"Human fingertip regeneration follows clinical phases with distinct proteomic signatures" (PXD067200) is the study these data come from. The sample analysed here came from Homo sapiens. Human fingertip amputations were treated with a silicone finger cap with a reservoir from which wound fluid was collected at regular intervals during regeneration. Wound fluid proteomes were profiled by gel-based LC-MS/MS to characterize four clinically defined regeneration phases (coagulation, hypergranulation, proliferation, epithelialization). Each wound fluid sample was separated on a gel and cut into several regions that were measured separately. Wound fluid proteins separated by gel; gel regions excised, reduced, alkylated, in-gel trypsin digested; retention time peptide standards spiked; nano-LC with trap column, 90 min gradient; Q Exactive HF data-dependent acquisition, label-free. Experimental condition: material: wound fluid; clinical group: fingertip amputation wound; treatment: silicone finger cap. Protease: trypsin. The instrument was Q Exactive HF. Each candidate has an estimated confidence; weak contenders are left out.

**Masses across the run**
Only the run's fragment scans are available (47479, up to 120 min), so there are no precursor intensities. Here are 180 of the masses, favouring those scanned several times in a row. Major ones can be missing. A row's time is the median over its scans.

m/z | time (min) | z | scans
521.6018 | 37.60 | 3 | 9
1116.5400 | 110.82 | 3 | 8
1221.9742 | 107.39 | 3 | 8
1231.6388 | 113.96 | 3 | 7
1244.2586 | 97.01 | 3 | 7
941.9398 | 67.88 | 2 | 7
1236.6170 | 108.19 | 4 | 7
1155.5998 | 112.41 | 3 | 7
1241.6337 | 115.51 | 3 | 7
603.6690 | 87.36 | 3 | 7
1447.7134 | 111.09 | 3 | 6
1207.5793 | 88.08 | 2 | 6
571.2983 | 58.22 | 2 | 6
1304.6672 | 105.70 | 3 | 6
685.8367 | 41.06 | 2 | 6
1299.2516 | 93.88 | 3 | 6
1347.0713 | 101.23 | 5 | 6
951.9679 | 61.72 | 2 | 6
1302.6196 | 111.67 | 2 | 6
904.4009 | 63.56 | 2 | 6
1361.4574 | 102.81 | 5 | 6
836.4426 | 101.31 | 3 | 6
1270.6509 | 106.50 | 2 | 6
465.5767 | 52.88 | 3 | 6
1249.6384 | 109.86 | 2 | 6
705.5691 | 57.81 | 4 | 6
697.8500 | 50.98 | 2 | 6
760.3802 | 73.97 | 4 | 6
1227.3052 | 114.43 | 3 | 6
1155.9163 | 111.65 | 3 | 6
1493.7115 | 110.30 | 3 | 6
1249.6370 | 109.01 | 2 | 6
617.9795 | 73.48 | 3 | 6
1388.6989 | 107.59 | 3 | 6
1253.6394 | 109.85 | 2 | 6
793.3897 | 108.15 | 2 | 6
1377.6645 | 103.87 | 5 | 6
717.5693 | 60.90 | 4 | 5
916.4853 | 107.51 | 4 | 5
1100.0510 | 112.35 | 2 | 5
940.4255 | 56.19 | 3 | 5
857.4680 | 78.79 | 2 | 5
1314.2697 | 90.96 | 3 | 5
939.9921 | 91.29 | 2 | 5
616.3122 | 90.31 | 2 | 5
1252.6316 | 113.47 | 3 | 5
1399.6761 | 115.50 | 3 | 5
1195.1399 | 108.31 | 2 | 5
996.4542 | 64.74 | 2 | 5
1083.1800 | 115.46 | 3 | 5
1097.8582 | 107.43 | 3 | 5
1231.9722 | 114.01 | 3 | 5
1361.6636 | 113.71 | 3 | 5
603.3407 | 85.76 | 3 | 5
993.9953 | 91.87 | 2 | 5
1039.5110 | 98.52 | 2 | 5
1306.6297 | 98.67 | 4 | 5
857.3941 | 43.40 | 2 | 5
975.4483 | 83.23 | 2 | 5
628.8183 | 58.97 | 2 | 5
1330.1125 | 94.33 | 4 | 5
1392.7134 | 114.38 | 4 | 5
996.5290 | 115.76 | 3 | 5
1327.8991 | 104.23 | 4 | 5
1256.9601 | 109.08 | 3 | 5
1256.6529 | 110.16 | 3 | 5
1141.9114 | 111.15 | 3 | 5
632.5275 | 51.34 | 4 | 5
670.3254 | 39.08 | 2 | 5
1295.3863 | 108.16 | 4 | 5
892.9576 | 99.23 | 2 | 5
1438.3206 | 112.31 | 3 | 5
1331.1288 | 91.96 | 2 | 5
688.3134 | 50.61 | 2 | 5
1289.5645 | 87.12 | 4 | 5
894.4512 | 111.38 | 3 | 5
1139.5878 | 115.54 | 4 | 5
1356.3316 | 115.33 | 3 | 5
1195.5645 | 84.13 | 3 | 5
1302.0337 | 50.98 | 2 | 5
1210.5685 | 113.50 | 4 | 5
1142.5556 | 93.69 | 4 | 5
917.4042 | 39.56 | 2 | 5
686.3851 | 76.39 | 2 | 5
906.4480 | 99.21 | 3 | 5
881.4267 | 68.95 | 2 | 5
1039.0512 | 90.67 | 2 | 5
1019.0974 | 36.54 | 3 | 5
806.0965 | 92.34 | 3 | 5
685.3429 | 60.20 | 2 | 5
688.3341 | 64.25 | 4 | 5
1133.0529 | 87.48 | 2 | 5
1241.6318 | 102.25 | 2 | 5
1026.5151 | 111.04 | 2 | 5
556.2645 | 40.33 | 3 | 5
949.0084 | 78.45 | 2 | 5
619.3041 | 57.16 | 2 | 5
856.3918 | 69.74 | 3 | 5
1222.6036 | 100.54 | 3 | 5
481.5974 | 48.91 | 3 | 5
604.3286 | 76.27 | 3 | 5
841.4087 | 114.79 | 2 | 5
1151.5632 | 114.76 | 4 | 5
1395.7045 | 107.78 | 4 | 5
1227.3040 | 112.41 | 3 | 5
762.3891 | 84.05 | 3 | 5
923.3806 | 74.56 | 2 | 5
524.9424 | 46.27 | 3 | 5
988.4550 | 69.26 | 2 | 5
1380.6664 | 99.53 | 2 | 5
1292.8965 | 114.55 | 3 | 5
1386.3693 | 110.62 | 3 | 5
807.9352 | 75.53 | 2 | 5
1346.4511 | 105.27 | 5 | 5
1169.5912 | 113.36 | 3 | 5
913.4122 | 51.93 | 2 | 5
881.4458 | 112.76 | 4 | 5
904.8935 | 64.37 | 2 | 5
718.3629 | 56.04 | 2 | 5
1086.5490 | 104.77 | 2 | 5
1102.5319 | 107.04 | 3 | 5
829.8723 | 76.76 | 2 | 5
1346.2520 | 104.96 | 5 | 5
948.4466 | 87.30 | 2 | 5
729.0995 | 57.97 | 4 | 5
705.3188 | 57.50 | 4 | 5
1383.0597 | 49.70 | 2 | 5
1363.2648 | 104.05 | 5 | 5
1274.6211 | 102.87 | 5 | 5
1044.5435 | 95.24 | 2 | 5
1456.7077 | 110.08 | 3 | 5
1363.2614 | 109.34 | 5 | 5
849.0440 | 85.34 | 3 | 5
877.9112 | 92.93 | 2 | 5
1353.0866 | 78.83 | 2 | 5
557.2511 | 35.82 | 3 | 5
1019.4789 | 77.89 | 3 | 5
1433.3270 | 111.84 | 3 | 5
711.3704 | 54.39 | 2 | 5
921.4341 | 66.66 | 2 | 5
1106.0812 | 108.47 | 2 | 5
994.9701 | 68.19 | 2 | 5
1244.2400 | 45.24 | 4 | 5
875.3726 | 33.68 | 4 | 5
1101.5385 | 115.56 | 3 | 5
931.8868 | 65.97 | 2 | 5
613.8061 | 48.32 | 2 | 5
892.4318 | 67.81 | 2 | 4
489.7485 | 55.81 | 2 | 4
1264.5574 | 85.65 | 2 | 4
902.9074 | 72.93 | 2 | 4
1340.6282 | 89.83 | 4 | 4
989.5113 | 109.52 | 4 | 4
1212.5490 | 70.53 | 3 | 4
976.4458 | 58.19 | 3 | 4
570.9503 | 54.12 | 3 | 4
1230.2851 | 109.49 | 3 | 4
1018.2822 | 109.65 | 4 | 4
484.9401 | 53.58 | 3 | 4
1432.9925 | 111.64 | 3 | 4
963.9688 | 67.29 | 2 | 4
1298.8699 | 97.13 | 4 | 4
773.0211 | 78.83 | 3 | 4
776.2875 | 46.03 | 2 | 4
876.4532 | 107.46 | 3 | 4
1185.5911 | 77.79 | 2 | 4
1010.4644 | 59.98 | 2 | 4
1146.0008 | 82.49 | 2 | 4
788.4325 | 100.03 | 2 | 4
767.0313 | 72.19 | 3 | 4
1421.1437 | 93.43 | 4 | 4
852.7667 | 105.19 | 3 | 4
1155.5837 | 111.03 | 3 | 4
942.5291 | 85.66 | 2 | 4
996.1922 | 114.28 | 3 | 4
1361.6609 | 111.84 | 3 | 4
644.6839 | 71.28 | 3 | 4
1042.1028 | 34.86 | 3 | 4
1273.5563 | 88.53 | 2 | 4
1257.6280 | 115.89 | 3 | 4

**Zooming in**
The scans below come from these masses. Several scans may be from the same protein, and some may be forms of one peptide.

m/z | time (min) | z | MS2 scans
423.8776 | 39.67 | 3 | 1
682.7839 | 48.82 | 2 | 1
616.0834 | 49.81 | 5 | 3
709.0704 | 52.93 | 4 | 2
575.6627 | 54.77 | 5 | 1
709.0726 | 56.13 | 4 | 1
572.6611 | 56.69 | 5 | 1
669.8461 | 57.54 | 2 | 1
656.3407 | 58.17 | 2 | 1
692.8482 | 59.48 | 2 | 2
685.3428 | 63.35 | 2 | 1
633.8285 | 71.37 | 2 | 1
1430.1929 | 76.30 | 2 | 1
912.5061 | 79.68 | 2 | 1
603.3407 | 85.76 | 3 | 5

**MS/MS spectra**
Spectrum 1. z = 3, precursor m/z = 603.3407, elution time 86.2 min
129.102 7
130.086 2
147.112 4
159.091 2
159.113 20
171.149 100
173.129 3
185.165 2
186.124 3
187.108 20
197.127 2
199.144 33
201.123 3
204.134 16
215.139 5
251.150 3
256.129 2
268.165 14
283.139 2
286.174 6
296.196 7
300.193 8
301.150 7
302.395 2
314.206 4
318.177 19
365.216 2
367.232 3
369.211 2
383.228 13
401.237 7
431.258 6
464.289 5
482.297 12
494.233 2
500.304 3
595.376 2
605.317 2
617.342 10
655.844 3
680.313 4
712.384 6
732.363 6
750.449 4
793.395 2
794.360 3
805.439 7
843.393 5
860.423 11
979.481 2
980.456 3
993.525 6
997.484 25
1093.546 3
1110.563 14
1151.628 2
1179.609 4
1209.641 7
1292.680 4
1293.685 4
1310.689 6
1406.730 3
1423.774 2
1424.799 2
Peak assignments: y1 147.112, y2 204.134, y3 318.177, y4 431.258, y5 617.342, y6 732.363, y7 860.423, y8 997.484, y9 1110.563, y10 1209.641, y10^2 605.317, y11 1310.689, y11^2 655.844, y12 1423.774, y12^2 712.384, y14^2 805.439, b2 199.144, b3 286.174, y1-18 129.102, y1-17 130.086, y2-18 186.124, y2-17 187.108, y3-17 301.150, y7-17 843.393, y8-18 979.481, y8-17 980.456, y9-17 1093.546, y11-18 1292.680, y12-17 1406.730, b3-18 268.165, b4-18 367.232, a2 171.149, TV-28 internal 173.129, LT-18 internal 197.127, TV internal 201.123, LT internal 215.139, LH internal 251.150, VLT-18 internal 296.196, SVL internal 300.193, VLT internal 314.206, SVLT internal 401.237, LHQD internal 494.233, immonium W 159.091, y11-18 iso1 1293.685
Likeliest peptide: VVSVLTVLHQDWLNGK
Conf.: confident, 99%
Other candidates: nothing close
Source protein: Immunoglobulin gamma-1 heavy chain (P0DOX5) (or a close relative)

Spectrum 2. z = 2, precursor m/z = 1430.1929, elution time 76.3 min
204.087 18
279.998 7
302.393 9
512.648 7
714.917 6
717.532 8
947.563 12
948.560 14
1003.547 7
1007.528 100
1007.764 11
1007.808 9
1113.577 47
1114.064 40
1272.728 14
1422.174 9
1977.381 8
Peak assignments: y8 1007.528, b9 1113.577
Likeliest peptide: REIENMILNDPDFQHEDLNFLTR
Conf.: tentative, 60%
Other candidates: another sequence or form (tentative, 40%)
Source protein: Peroxisomal acyl-coenzyme A oxidase 1 (ACOX1, Q15067), if the peptide is right

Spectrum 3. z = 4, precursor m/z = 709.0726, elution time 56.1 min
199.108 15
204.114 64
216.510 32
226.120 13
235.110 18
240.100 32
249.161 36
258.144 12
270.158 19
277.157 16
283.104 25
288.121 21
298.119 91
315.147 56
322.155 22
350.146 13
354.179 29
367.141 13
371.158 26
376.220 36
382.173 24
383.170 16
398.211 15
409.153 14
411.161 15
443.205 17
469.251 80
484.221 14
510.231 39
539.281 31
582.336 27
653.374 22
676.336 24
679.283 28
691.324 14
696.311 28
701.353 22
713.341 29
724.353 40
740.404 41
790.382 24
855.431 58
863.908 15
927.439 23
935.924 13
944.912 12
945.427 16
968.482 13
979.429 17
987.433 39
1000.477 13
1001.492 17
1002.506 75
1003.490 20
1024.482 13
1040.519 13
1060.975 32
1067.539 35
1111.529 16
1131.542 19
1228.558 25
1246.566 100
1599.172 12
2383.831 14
Peak assignments: y3 376.220, y4 539.281, y5 676.336, y5^3 226.120, y6 790.382, y7 927.439, y8 1040.519, y14^2 863.908, y16^2 987.433, y17^2 1060.975, b2 315.147, b3 443.205, b6 713.341, y2-17 258.144, b2-17 298.119, b6-17 696.311, b16-18^2 944.912
Likeliest peptide: WQQGNVFSC(cam)SVM(ox)H(ox)EALHNHYTQK
Conf.: tentative, 60%
Other candidates: another sequence or form (tentative, 40%)
Source protein: Immunoglobulin gamma-1 heavy chain (P0DOX5) (or a close relative), if the peptide is right

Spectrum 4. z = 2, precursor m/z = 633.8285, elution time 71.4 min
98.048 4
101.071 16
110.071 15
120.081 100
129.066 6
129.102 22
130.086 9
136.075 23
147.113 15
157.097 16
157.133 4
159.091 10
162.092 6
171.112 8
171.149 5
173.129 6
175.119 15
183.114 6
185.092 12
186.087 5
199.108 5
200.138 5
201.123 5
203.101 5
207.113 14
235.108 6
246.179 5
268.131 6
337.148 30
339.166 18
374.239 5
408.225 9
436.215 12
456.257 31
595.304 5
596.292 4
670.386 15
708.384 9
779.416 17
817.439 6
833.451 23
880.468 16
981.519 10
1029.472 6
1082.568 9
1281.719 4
Peak assignments: y1 175.119, y4 595.304, y5 708.384, y6 779.416, y7 880.468, y8 981.519, y9 1082.568, b2 185.092, b3-18 268.131, a2 157.097, immonium F 120.081
Likeliest peptide: SPTTTALC(cam)LFR
Conf.: confident, 99%
Other candidates: nothing close
Source protein: Plexin-C1 (PLXNC1, O60486)

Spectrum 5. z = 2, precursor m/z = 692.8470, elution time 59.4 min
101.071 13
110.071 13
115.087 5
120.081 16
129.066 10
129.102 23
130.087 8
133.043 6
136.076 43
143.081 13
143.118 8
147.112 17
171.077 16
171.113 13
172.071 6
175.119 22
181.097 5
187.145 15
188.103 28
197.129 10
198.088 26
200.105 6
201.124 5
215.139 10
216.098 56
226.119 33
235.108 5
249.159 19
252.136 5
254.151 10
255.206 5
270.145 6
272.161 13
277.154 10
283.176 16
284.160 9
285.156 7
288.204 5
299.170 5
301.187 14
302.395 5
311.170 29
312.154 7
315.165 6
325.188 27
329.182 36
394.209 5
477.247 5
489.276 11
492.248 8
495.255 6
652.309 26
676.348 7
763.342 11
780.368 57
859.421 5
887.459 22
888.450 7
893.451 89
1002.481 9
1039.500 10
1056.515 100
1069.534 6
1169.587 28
Peak assignments: y1 175.119, y2 288.204, y4 489.276, y5 652.309, y6 780.368, y7 893.451, y8 1056.515, b2 216.098, b3 329.182, b4 492.248, y6-17 763.342, b2-18 198.088, b3-18 311.170, b3-17 312.154, a2 188.103, a3 301.187, TL-28 internal 187.145, TL-18 internal 197.129, SL internal 201.124, TL internal 215.139, LY-28 internal 249.159, LY internal 277.154, NSL internal 315.165, immonium Q 101.071, immonium Y 136.076
Likeliest peptide: NTLYLQM(diox)NSLR
Conf.: fairly confident, 90%
Other candidates: nothing close
Source protein: Immunoglobulin heavy variable 3-74 (IGHV3-74, A0A0B4J1X5) (or a close relative)

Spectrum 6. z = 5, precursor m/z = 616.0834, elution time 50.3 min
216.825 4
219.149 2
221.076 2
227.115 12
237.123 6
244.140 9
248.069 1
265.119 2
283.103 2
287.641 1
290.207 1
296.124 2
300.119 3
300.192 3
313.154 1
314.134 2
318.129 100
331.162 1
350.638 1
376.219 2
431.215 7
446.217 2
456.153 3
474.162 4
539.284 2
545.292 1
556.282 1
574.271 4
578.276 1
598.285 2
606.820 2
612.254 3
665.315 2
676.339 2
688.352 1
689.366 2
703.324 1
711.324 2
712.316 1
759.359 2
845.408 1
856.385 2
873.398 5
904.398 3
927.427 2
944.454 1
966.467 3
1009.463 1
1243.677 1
Peak assignments: y3 376.219, y4 539.284, y5 676.339, y7 927.427, y9^2 556.282, b2 244.140, b3 446.217, b4 574.271, b4^2 287.641, b6 759.359, b7 873.398, b2-17 227.115, b7-17 856.385
Likeliest peptide: SRW(ox)QQGNVFSC(cam)SVM(ox)HEALHNHYTQK
Conf.: doubtful, 35%
Other candidates: another sequence or form (leaning, 65%)
Source protein: Immunoglobulin gamma-1 heavy chain (P0DOX5) (or a close relative), if the peptide is right

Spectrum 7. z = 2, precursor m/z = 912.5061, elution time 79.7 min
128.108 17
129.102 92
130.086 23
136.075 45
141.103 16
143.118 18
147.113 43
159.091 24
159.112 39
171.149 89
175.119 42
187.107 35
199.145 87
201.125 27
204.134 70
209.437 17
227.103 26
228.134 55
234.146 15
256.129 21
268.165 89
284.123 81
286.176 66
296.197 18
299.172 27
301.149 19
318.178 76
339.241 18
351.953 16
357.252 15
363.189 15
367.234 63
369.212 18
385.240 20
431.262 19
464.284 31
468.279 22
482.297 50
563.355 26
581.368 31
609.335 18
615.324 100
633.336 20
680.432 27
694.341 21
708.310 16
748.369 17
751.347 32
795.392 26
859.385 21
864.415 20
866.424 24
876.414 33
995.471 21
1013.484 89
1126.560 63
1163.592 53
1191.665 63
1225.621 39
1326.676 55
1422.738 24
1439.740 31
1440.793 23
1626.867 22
Against scan 1, the neutral mass is about 16.00 Da heavier. The peaks in common include that scan's b2, b3, y1, y2, y3 and y4. Shifted by that mass: scan 1's y5 to 633.336, y6 to 748.369, y7 to 876.414, y8 to 1013.484, y9 to 1126.560.
Peak assignments: y1 147.113, y2 204.134, y3 318.178, y4 431.262, y5 633.336, y6 748.369, y7 876.414, y8 1013.484, y9 1126.560, y10 1225.621, y11 1326.676, y12 1439.740, b2 199.145, b3 286.176, b4 385.240, b11 1191.665, y1-18 129.102, y1-17 130.086, y2-17 187.107, y3-17 301.149, y7-17 859.385, y8-18 995.471, y12-17 1422.738, b3-18 268.165, b4-18 367.234, b6-18 581.368, b7-18 680.432, a2 171.149, a4 357.252, TV internal 201.125, LN internal 228.134, immonium W 159.091
Likeliest peptide: VVSVLTVLHQDW(ox)LNGK
Conf.: fairly confident, 90%
Other candidates: nothing close
Source protein: Immunoglobulin gamma-1 heavy chain (P0DOX5) (or a close relative)

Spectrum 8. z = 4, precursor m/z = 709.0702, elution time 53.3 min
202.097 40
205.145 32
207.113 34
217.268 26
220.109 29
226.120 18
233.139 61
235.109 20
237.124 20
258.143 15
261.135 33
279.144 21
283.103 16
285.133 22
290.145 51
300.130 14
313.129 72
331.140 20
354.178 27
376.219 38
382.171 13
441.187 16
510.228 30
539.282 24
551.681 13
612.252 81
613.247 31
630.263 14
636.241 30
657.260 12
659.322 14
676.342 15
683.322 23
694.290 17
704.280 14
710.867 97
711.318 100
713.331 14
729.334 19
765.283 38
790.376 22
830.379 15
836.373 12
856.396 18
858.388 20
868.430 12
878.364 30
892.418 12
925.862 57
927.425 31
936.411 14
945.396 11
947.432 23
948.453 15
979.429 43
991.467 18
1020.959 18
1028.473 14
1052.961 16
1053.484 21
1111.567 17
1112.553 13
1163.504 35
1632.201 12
Peak assignments: y3 376.219, y4 539.282, y5 676.342, y5^3 226.120, y6 790.376, y7 927.425, y9 1111.567, y16^2 979.429, y17^2 1052.961, b2 331.140, b5 630.263, b6 729.334, y2-17 258.143, y4-18^2 261.135, y5-17 659.322, y16-64^2 947.432, b2-18 313.129, b3-18 441.187, b5-18 612.252, b5-17 613.247, b6-18 711.318, b7-18 858.388, b16-17^2 945.396, QGN internal 300.130
Likeliest peptide: W(ox)QQGNVFSC(cam)SVM(ox)HEALHNHYTQK
Conf.: doubtful, 25%
Other candidates: QW(ox)QGNVFSC(cam)SVM(ox)HEALHNHYTQK (doubtful, 15%); another sequence or form (tentative, 60%)
Source protein: Immunoglobulin gamma-1 heavy chain (P0DOX5) (or a close relative), if the peptide is right

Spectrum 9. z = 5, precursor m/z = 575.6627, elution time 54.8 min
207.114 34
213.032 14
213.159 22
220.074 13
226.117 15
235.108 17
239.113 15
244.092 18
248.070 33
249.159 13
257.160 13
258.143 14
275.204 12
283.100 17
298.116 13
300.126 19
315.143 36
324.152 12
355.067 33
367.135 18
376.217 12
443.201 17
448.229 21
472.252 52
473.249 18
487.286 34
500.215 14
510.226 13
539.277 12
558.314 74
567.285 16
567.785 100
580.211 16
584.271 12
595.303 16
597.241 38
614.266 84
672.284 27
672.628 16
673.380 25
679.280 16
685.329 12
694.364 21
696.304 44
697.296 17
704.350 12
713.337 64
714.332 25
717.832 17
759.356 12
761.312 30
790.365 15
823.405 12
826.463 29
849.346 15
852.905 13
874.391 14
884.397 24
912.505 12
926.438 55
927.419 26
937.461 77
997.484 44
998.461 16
Peak assignments: y3 376.217, y4 539.277, b2 315.143, b3 443.201, b5 614.266, b6 713.337, y2-18 257.160, y2-17 258.143, b2-17 298.116, b5-17 597.241, b6-17 696.304, QGN internal 300.126
Likeliest peptide: WQQGNVFSC(cam)SVM(ox)HEALHNH(cam)YTQK
Conf.: doubtful, 10%
Other candidates: WQQGNVFSC(cam)SVM(ox)HEALH(cam)NHYTQK (doubtful, 10%); WQQGNVFSC(cam)SVM(ox)H(cam)EALHNHYTQK (doubtful, 10%); another sequence or form (leaning, 70%)
Source protein: Immunoglobulin gamma-1 heavy chain (P0DOX5) (or a close relative), if the peptide is right

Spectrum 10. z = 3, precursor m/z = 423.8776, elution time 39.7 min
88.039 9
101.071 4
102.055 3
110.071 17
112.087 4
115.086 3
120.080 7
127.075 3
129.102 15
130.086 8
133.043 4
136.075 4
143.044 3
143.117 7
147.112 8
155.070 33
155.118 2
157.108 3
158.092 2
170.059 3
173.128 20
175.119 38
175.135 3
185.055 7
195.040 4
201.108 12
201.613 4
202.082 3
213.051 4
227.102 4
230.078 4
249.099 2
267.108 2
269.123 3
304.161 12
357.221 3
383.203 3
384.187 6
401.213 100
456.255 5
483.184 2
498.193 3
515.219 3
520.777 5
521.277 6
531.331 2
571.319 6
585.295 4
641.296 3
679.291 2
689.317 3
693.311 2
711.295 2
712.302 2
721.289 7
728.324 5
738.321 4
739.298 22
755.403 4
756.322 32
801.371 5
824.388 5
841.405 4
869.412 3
Peak assignments: y1 175.119, y2 304.161, y3 401.213, y3^2 201.108, y5 571.319, y7 755.403, y8^2 456.255, b4 515.219, b7 756.322, b8 869.412, y1-18 157.108, y1-17 158.092, y3-18 383.203, y3-17 384.187, b4-17 498.193, b7-18 738.321, b7-17 739.298, SN internal 202.082, PE internal 227.102, immonium D 88.039, immonium E 102.055, immonium R-17 112.087
Likeliest peptide: (ac)-DSNRPSGIPER
Conf.: leaning, 80%
Other candidates: another sequence or form (doubtful, 20%)
Source protein: Immunoglobulin lambda variable 3-9 (IGLV3-9, A0A075B6K5) (or a close relative), if the peptide is right

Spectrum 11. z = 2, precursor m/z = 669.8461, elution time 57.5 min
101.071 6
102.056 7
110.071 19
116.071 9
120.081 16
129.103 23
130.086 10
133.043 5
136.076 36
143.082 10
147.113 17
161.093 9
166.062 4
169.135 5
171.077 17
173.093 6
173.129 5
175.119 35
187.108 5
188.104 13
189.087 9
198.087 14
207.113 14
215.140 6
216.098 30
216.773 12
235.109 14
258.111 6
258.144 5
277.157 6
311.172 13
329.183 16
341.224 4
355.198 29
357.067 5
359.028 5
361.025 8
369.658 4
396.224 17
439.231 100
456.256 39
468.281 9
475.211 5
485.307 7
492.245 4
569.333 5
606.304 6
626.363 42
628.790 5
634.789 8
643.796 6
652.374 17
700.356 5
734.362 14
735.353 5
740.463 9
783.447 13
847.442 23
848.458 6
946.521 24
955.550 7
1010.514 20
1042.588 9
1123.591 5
Peak assignments: y1 175.119, y6 734.362, y7 847.442, y8 1010.514, y9 1123.591, b2 216.098, b3 329.183, b4 492.245, b2-18 198.087, b3-18 311.172, a2 188.104, immonium Y 136.076
Likeliest peptide: NTLYLNMNSLR
Conf.: confident, 99%
Other candidates: nothing close
Source protein: Immunoglobulin gamma-1 heavy chain (P0DOX5)

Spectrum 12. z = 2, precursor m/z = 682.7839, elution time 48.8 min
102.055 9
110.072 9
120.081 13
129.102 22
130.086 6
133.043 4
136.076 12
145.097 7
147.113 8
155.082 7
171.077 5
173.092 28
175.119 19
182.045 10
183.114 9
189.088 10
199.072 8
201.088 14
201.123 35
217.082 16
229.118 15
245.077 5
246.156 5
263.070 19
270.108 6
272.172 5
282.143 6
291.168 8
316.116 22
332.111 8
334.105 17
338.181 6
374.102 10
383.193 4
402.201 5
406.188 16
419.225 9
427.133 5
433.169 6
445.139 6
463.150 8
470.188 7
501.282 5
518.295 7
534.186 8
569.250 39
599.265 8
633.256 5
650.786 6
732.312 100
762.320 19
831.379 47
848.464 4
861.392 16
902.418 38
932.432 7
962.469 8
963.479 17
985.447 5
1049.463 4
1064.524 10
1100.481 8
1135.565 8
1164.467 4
Peak assignments: y1 175.119, y2 246.156, y3 406.188, y4 569.250, y5 732.312, y6 831.379, y7 902.418, y8 1049.463, y9 1164.467, b2 201.088, b3 316.116, b4 463.150, b5 534.186, b6 633.256, y9-64 1100.481, b4-18 445.139, b5-64 470.188, a2 173.092, precursor-64^2 650.786, ED-28 internal 217.082, ED internal 245.077, DM(ox) internal 263.070, DM(ox)A internal 334.105, immonium E 102.055, immonium C(cam) 133.043, immonium Y 136.076
Likeliest peptide: AEDM(ox)AVYYC(cam)AR
Conf.: confident, 99%
Other candidates: nothing close
Source protein: Immunoglobulin heavy variable 3-64 (IGHV3-64, A0A075B6Q5)

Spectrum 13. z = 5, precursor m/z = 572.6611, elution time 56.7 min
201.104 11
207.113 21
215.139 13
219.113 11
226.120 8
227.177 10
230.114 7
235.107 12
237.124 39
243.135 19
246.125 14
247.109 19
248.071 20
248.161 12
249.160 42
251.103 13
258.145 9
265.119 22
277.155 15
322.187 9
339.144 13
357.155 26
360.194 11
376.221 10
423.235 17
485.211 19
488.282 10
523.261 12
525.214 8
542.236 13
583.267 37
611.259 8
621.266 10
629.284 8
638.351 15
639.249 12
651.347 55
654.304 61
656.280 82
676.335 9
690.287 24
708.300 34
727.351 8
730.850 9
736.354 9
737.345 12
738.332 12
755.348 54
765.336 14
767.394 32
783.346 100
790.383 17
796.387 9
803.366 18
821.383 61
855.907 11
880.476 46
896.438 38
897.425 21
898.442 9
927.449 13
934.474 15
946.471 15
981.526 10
Peak assignments: y3 376.221, y5 676.335, y5^3 226.120, y6 790.383, y7 927.449, y14^2 855.907, b2 357.155, b3 485.211, b4 542.236, b5 656.280, b6 755.348, y2-17 258.145, b2-18 339.144, b4-17 525.214, b5-17 639.249, b6-18 737.345, b6-17 738.332, a1 201.104, a6 727.351, ALH internal 322.187
Likeliest peptide: (ac)-WQQGNVFSC(cam)SVM(ox)HEALHNHYTQK
Conf.: doubtful, 35%
Other candidates: another sequence or form (leaning, 65%)
Source protein: Immunoglobulin gamma-1 heavy chain (P0DOX5) (or a close relative), if the peptide is right

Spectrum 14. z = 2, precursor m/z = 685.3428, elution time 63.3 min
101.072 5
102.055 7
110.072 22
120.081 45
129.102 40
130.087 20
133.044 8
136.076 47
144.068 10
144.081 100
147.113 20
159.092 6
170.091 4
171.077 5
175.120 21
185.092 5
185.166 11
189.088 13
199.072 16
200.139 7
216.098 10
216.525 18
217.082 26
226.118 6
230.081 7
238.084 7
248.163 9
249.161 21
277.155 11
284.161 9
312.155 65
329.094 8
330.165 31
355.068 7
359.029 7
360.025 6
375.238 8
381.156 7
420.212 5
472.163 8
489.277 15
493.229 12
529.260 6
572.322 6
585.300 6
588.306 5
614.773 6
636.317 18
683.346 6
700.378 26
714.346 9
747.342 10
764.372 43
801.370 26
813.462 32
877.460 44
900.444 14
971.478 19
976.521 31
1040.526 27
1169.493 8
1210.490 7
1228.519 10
Peak assignments: y1 175.120, y3 375.238, y4 489.277, y5 636.317, y6 764.372, y7 877.460, y8 1040.526, b2 217.082, b3 330.165, b4 493.229, y6-64 700.378, y6-17 747.342, y7-64 813.462, y8-64 976.521, b2-18 199.072, b3-18 312.155, b5-18 588.306, a2 189.088, immonium Q 101.072, immonium Y 136.076
Likeliest peptide: N(deam)TLYLQM(ox)NSLR
Conf.: confident, 99%
Other candidates: nothing close
Source protein: Immunoglobulin heavy variable 3-74 (IGHV3-74, A0A0B4J1X5) (or a close relative)

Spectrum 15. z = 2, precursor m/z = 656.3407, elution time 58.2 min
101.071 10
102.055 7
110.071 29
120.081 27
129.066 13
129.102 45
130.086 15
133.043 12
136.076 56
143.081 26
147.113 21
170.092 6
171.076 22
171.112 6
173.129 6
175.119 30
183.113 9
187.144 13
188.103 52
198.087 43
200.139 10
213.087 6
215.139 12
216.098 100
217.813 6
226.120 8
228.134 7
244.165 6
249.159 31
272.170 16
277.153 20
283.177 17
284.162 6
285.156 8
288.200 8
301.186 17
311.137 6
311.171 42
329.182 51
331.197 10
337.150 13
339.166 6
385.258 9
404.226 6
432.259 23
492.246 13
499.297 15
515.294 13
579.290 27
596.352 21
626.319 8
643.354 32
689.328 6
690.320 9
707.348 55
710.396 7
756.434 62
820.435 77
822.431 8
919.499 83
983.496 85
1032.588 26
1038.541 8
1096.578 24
Peak assignments: y1 175.119, y2 288.200, y4 432.259, y5 579.290, y6 707.348, y7 820.435, y8 983.496, y9 1096.578, b2 216.098, b3 329.182, b4 492.246, y5-64 515.294, y6-64 643.354, y6-17 690.320, y7-64 756.434, y8-64 919.499, y9-64 1032.588, b2-18 198.087, b3-18 311.171, a2 188.103, a3 301.186, TL-28 internal 187.144, TL internal 215.139, LY-28 internal 249.159, LY internal 277.153, immonium Q 101.071, immonium Y 136.076
Likeliest peptide: NTLYLQM(ox)GSLR
Conf.: confident, 99%
Other candidates: nothing close
Source protein: Immunoglobulin heavy variable 3-64 (IGHV3-64, A0A075B6Q5)

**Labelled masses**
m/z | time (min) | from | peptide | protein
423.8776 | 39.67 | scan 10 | (ac)-DSNRPSGIPER (uncertain) | IGLV3-9 (or a close relative), if the peptide is right
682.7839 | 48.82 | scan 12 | AEDM(ox)AVYYC(cam)AR | IGHV3-64
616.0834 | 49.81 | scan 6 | SRW(ox)QQGNVFSC(cam)SVM(ox)HEALHNHYTQK (only a guess) | Immunoglobulin gamma-1 heavy chain (P0DOX5) (or a close relative), if the peptide is right
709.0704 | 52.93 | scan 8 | W(ox)QQGNVFSC(cam)SVM(ox)HEALHNHYTQK (only a guess) | Immunoglobulin gamma-1 heavy chain (P0DOX5) (or a close relative), if the peptide is right
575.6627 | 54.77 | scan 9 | WQQGNVFSC(cam)SVM(ox)HEALHNH(cam)YTQK (only a guess) | Immunoglobulin gamma-1 heavy chain (P0DOX5) (or a close relative), if the peptide is right
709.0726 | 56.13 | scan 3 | WQQGNVFSC(cam)SVM(ox)H(ox)EALHNHYTQK (uncertain) | Immunoglobulin gamma-1 heavy chain (P0DOX5) (or a close relative), if the peptide is right
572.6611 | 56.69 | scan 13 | (ac)-WQQGNVFSC(cam)SVM(ox)HEALHNHYTQK (only a guess) | Immunoglobulin gamma-1 heavy chain (P0DOX5) (or a close relative), if the peptide is right
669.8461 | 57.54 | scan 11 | NTLYLNMNSLR | Immunoglobulin gamma-1 heavy chain (P0DOX5)
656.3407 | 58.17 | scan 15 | NTLYLQM(ox)GSLR | IGHV3-64
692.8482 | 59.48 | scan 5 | NTLYLQM(diox)NSLR | IGHV3-74 (or a close relative)
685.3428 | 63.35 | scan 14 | N(deam)TLYLQM(ox)NSLR | IGHV3-74 (or a close relative)
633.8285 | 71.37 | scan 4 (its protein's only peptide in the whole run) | SPTTTALC(cam)LFR | PLXNC1 (rests on one peptide)
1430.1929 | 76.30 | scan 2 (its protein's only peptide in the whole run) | REIENMILNDPDFQHEDLNFLTR (uncertain) | ACOX1, if the peptide is right (rests on one peptide)
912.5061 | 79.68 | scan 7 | VVSVLTVLHQDW(ox)LNGK | Immunoglobulin gamma-1 heavy chain (P0DOX5) (or a close relative)
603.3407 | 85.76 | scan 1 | VVSVLTVLHQDWLNGK | Immunoglobulin gamma-1 heavy chain (P0DOX5) (or a close relative)

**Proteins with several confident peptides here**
- Scans 1, 7 and 11: 2 peptides of Immunoglobulin gamma-1 heavy chain (P0DOX5). These scans cover residues 77-87 and 304-319 of its 449 residues. 1 of the peptides could also come from a close relative. Scans 3, 6, 8, 9 and 13 may belong here too.
- Scans 12 and 15: 2 peptides of Immunoglobulin heavy variable 3-64 (IGHV3-64, A0A075B6Q5). These scans cover residues 97-118 of its 118 residues.